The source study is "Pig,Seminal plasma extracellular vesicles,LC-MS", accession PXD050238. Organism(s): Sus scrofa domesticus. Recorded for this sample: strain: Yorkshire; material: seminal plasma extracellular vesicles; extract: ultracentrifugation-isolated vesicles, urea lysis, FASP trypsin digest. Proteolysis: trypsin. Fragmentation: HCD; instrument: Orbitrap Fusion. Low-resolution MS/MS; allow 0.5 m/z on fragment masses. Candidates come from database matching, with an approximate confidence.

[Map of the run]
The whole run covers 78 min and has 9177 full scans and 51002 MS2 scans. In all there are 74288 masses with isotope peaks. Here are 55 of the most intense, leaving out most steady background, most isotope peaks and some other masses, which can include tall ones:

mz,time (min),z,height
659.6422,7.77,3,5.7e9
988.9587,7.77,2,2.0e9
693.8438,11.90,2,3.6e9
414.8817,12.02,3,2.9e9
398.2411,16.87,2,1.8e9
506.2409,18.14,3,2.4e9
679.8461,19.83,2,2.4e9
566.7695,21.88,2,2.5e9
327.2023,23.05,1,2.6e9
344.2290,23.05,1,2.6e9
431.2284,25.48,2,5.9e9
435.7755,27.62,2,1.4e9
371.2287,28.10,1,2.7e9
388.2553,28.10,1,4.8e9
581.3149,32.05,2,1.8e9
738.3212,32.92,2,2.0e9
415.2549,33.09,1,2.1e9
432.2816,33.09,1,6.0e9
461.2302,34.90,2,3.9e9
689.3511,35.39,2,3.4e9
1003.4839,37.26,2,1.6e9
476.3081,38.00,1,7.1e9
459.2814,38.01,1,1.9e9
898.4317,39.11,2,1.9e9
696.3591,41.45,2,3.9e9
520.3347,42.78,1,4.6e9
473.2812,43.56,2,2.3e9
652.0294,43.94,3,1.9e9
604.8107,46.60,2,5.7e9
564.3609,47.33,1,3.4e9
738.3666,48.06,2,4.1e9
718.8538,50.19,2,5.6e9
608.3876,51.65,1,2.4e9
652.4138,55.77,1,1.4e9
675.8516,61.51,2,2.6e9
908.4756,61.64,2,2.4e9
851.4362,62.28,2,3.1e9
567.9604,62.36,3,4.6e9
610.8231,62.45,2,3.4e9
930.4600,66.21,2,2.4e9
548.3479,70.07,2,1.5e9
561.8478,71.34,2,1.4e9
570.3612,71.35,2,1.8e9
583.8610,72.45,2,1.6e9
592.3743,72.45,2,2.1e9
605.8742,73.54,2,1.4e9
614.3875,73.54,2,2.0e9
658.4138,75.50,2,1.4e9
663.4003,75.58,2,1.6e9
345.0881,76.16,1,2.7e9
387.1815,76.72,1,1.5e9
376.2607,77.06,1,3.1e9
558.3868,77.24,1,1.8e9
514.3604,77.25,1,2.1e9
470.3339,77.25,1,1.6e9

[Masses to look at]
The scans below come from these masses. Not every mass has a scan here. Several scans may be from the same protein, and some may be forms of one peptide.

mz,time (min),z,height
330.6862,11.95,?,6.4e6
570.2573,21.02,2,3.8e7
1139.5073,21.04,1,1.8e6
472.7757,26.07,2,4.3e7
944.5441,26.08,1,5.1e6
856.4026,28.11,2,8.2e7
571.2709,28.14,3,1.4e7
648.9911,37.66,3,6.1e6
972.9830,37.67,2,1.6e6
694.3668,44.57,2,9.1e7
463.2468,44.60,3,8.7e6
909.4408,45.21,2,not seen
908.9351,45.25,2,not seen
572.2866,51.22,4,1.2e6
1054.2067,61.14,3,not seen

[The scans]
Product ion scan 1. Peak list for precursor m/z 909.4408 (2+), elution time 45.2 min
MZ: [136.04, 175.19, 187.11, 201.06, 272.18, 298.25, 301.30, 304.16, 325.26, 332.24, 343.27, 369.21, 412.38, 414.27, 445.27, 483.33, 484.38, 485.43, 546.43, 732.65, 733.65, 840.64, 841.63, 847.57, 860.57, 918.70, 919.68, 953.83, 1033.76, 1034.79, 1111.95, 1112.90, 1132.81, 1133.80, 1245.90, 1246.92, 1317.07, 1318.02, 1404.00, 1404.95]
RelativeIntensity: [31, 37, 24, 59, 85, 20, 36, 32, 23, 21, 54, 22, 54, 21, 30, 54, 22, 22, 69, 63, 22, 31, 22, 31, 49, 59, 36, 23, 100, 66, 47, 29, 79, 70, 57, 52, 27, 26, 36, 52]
Fragment ions: y9 = 1033.76, b3 = 272.18, y10 = 1132.81, y10+i = 1133.80, y4 = 546.43, y9+i = 1034.79, y6 = 732.65, y8 = 918.70, b2 = 201.06, y11 = 1245.90, b6-18 = 483.33, b4 = 343.27, y11+i = 1246.92, y1 = 175.19, y13 = 1404.00, y8+i = 919.68, y2 = 304.16, y7 = 847.57, y12 = 1317.07, y12+i = 1318.02, b4-18 = 325.26, b6-18+i = 484.38, y6+i = 733.65, b5 = 414.27
Proposed peptide: AEAAASALVDADADLEER via the M+1 peak
Chance of being right: 99%
Source protein: Charged multivesicular body protein 2A (A0A4X1W957)

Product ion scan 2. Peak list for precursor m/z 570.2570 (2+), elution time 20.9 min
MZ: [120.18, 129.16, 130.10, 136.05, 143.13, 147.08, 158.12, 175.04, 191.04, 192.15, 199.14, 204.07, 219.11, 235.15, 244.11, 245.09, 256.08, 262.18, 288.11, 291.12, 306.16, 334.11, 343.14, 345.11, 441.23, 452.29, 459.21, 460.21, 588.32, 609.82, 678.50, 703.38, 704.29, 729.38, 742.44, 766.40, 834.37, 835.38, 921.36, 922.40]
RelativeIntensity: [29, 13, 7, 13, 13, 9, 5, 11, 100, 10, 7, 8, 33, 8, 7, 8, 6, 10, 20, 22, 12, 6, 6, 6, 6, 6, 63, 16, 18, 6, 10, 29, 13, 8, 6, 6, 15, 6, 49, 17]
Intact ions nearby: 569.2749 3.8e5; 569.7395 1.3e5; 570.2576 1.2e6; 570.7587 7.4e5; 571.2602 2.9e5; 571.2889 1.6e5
Fragment ions: a2 = 191.04, y5 = 459.21, y9 = 921.36, b2 = 219.11, F immonium = 120.18, y7 = 703.38, y3 = 291.12, b3-18 = 288.11, y6 = 588.32, y9+i = 922.40, y5+i = 460.21, y8 = 834.37, y7+i = 704.29, y1-18 = 129.16, b3 = 306.16, y1 = 147.08, y2 = 204.07, y8+i = 835.38, y7-18(2+) = 343.14, y5-18 = 441.23, y4-17 = 345.11, y9-18(2+) = 452.29
Proposed peptide: AFSMDEPASGK
Chance of being right: 99%
Source protein: G protein-coupled receptor class C group 5 member C (GPRC5C, A0A287BM30)

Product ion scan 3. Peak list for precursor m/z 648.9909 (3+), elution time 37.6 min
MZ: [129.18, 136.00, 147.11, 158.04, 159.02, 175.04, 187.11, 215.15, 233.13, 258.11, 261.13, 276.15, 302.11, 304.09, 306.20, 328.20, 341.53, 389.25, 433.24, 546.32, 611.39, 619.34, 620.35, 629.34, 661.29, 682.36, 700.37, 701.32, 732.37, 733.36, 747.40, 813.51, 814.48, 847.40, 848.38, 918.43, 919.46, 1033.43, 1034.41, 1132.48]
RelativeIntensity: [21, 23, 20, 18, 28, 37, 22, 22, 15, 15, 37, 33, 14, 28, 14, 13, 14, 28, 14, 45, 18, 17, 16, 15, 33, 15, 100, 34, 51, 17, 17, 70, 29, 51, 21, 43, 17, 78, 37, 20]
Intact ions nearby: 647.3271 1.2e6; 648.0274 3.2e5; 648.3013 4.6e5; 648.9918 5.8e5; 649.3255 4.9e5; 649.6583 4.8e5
Fragment ions: b8 or b15(2+) = 700.37, y9 = 1033.43, b9 = 813.51, y6 = 732.37, y7 = 847.40, y4 = 546.32, y8 = 918.43, y9+i = 1034.41, y1 = 175.04, y5 = 661.29, b9+i = 814.48, y2 = 304.09, y7+i = 848.38, y10 = 1132.48, b7-18 = 611.39, y1-17 = 158.04, y8+i = 919.46, y6+i = 733.36, b8-18 = 682.36, b7 = 629.34, y3 = 433.24
Proposed peptide: KAEAAASALVDADADLEER
Chance of being right: 99%
Source protein: Charged multivesicular body protein 2A (A0A4X1W957)

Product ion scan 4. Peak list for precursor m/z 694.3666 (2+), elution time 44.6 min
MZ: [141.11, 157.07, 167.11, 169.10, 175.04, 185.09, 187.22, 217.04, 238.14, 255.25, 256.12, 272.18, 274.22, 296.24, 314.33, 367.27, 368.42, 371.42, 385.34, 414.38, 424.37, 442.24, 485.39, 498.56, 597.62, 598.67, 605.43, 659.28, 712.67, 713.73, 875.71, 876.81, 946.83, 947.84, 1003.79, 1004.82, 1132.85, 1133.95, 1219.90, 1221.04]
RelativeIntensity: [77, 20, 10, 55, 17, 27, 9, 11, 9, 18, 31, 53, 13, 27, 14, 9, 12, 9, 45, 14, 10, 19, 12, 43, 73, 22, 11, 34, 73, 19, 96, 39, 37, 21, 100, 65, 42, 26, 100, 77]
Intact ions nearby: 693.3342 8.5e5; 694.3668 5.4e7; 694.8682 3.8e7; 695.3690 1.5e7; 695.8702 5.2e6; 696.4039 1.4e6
Fragment ions: y11 = 1219.90, y9 = 1003.79, y7 = 875.71, a2 = 141.11, y11+i = 1221.04, y5 = 597.62, y6 = 712.67, y9+i = 1004.82, b2 = 169.10, y2 = 272.18, b4 or y3 = 385.34, y4 = 498.56, y10 = 1132.85, y7+i = 876.81, y8 = 946.83, y12(2+) = 659.28, b3 = 256.12, y10+i = 1133.95, y5+i = 598.67, y8+i = 947.84, b5 = 442.24, y6+i = 713.73, y2-17 = 255.25, y1 = 175.04, a5 = 414.38, a6 = 485.39, y3-17 or b4-17 = 368.42, b5-18 = 424.37, b4-18 = 367.27, b3-18 = 238.14
Proposed peptide: APSEGAYDVILPR
Chance of being right: 99%
Source protein: G protein-coupled receptor class C group 5 member C (GPRC5C, A0A287BM30)

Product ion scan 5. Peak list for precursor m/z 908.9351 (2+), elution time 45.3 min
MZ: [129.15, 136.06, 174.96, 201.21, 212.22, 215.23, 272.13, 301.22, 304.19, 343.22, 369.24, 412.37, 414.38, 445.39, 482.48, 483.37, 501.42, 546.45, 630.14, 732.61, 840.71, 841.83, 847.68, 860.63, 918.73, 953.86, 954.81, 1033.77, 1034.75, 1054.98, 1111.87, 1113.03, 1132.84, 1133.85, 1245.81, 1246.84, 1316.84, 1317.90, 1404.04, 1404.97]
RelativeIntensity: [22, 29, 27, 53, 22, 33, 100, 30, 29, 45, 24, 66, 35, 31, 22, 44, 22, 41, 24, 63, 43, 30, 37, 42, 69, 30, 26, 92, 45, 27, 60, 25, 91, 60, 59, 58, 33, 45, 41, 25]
Against scan 3, this peptide measures about 128.10 Da lighter. Recurring here: scan 3's y2, y4, y6, y7, y8, y9 and y10. Moved by the same mass: scan 3's b7 to 501.42 (b6 here).
Fragment ions: b3 = 272.13, y9 = 1033.77, y10 = 1132.84, y8 = 918.73, y6 = 732.61, y10+i = 1133.85, y11 = 1245.81, y11+i = 1246.84, b2 = 201.21, b4 = 343.22, y9+i = 1034.75, b6-18 = 483.37, y13 = 1404.04, y4 = 546.45, y7 = 847.68, b5 = 414.38, y12 = 1316.84, y2 = 304.19, y13+i = 1404.97, b6 = 501.42
Proposed peptide: AEAAASALVDADADLEER
Chance of being right: 99%
Source protein: Charged multivesicular body protein 2A (A0A4X1W957)

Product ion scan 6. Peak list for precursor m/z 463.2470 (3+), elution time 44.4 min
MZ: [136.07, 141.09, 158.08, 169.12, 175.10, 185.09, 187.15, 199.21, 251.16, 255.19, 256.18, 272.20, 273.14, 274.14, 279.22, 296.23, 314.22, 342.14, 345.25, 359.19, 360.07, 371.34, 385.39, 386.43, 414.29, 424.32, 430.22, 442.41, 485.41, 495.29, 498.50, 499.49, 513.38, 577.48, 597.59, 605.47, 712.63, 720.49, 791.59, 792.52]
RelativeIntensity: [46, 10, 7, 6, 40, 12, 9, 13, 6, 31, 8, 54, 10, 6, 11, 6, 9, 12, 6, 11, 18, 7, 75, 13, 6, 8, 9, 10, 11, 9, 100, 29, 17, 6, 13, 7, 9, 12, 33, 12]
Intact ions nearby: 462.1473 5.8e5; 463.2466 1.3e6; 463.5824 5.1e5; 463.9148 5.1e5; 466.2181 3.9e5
The same neutral mass as scan 4, at another charge and at about the same time. Shared peaks include scan 4's b2, b5, y1, y2, y4, y5 and y6.
Fragment ions: y4 = 498.50, y3 = 385.39, y2 = 272.20, Y immonium = 136.07, y1 = 175.10, b8 = 791.59, y4+i = 499.49, b6 = 513.38, y5 = 597.59, y3+i = 386.43, b8+i = 792.52, b5 = 442.41, y6 = 712.63, b5-18 = 424.32, a5 = 414.29, b2 = 169.12
Proposed peptide: APSEGAYDVILPR
Chance of being right: 99%
Source protein: G protein-coupled receptor class C group 5 member C (GPRC5C, A0A287BM30)

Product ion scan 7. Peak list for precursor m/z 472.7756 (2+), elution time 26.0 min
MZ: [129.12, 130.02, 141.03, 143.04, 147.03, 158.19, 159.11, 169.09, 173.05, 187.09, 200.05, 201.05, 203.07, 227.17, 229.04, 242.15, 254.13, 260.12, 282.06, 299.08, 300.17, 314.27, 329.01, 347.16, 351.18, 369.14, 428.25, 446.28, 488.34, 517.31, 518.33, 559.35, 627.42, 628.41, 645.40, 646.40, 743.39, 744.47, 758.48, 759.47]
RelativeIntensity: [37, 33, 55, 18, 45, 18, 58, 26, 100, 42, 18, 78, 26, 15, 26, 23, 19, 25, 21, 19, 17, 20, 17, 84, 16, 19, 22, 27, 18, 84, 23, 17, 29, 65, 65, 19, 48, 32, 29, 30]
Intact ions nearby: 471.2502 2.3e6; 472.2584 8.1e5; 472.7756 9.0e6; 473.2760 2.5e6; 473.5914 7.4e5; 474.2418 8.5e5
Fragment ions: y5 = 517.31, y3 = 347.16, y6 = 645.40, a2 = 159.11, y1 = 147.03, b2 = 187.09, y1-18 = 129.12, y7 = 758.48, y4 = 446.28, b2-18 = 169.09, y2 = 260.12, y2-18 = 242.15, y5+i = 518.33, b4 or y4-18 = 428.25, b3-18 = 282.06, y6+i = 646.40, b3 = 300.17
Proposed peptide: AN(+0.98)IQAVSLK
Chance of being right: 95%
Source protein: Charged multivesicular body protein 2A (A0A4X1W957)

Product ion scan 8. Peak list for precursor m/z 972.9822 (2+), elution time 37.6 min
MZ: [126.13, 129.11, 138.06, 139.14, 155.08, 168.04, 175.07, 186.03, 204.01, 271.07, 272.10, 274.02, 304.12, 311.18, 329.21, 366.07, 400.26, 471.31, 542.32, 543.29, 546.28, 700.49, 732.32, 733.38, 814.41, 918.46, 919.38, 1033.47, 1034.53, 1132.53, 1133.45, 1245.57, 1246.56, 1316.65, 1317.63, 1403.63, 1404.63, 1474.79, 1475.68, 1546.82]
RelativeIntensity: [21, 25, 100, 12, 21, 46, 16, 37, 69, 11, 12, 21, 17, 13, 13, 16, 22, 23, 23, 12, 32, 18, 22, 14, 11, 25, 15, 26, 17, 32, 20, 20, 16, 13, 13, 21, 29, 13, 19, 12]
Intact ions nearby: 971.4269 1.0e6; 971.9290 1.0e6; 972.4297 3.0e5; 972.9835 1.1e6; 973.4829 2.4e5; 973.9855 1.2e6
Same neutral mass as scan 3, at another charge and at about the same time. Shared peaks include that scan's y1, y2, y4, y6, y8, y9 and y10.
Fragment ions: y4 = 546.28, y10 = 1132.53, y9 = 1033.47, y8 = 918.46, b5 = 471.31, b6 = 542.32, y6 = 732.32, b4 = 400.26, y13 = 1403.63, y10+i = 1133.45, y11 = 1245.57, b8 or b15(2+) = 700.49, y2 = 304.12, y9+i = 1034.53, y1 = 175.07, y11+i = 1246.56, y8+i = 919.38, b3-18 = 311.18, y14 = 1474.79, y12 = 1316.65, b3 = 329.21, y12+i = 1317.63
Proposed peptide: KAEAAASALVDADADLEER
Chance of being right: 99%
Source protein: Charged multivesicular body protein 2A (A0A4X1W957)

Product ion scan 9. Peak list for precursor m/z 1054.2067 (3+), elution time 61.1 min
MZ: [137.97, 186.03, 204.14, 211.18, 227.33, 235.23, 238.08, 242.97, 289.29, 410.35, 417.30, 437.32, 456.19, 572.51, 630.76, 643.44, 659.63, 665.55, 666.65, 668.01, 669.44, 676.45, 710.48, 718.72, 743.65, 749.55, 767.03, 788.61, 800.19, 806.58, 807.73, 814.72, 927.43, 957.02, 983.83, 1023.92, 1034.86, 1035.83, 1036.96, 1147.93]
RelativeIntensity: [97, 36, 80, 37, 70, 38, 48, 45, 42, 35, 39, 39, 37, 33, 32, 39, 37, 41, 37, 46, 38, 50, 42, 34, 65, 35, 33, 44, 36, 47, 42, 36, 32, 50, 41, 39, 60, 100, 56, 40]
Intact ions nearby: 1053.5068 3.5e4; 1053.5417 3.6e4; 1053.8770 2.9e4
Fragment ions: nothing assigned
Proposed peptide: not identified

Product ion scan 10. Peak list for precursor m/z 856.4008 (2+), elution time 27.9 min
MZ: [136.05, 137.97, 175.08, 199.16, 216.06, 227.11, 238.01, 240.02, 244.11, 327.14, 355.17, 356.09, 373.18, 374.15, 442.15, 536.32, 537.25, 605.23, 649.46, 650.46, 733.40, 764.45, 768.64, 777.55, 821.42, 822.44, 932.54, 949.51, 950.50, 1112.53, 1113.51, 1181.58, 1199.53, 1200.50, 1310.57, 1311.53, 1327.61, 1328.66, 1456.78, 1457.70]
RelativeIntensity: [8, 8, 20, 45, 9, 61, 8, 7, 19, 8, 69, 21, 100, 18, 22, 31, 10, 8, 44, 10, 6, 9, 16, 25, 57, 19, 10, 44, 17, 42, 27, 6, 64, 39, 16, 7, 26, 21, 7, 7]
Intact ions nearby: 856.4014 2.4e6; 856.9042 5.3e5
Fragment ions: y3 = 373.18, y3-18 = 355.17, y10 = 1199.53, y7 = 821.42, y5 = 649.46, y8 = 949.51, y9 = 1112.53, y10+i = 1200.50, y4 = 536.32, y9+i = 1113.51, y11 = 1327.61, y13(2+) = 777.55, y11+i = 1328.66, y3-18+i = 356.09, y1 = 175.08, y7+i = 822.44, y3+i = 374.15, y8+i = 950.50, y11-17 = 1310.57, y13-18(2+) = 768.64, y5+i = 650.46, y4+i = 537.25, y6 = 764.45, Y immonium = 136.05, b3-18 = 238.01, y12 = 1456.78, y12+i = 1457.70, y10-18 = 1181.58
Proposed peptide: ASPEQSYQGDLYPTR
Chance of being right: 99%
Source protein: G protein-coupled receptor class C group 5 member C (GPRC5C, A0A287BM30)

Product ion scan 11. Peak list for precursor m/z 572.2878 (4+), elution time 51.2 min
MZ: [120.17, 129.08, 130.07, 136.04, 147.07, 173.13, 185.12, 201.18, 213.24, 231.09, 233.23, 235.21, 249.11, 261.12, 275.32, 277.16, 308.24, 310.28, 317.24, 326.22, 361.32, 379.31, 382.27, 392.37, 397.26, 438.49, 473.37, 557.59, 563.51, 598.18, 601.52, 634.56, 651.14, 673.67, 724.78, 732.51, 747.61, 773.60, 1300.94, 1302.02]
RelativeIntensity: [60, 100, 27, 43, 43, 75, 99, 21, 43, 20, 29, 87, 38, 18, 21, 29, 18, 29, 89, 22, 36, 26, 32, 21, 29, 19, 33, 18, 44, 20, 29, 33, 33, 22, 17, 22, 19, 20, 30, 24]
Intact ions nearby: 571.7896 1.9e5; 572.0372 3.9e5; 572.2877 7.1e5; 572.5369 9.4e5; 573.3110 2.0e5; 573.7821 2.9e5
Fragment ions: nothing assigned
Proposed peptide: unknown

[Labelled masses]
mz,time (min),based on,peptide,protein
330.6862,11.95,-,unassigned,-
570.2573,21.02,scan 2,AFSMDEPASGK,GPRC5C
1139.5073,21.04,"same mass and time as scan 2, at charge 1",AFSMDEPASGK,GPRC5C
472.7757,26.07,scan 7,AN(+0.98)IQAVSLK,Charged multivesicular body protein 2A (A0A4X1W957)
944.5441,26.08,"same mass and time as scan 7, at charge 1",AN(+0.98)IQAVSLK,Charged multivesicular body protein 2A (A0A4X1W957)
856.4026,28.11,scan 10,ASPEQSYQGDLYPTR,GPRC5C
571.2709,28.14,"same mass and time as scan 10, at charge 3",ASPEQSYQGDLYPTR,GPRC5C
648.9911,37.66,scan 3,KAEAAASALVDADADLEER,Charged multivesicular body protein 2A (A0A4X1W957)
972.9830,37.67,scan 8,KAEAAASALVDADADLEER,Charged multivesicular body protein 2A (A0A4X1W957)
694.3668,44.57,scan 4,APSEGAYDVILPR,GPRC5C
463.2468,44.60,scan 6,APSEGAYDVILPR,GPRC5C
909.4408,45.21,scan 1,AEAAASALVDADADLEER via the M+1 peak,Charged multivesicular body protein 2A (A0A4X1W957)
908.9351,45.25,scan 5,AEAAASALVDADADLEER,Charged multivesicular body protein 2A (A0A4X1W957)
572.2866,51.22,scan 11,unassigned,-
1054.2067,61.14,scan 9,unassigned,-

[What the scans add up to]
- Scans 1, 3, 5, 7 and 8: 3 peptides of Charged multivesicular body protein 2A (A0A4X1W957). These scans cover residues 227-235 and 343-361 of its 368 residues.
- Scans 2, 4, 6 and 10: 3 peptides of G protein-coupled receptor class C group 5 member C (GPRC5C, A0A287BM30). These scans cover residues 352-366, 388-398 and 427-439 of its 487 residues.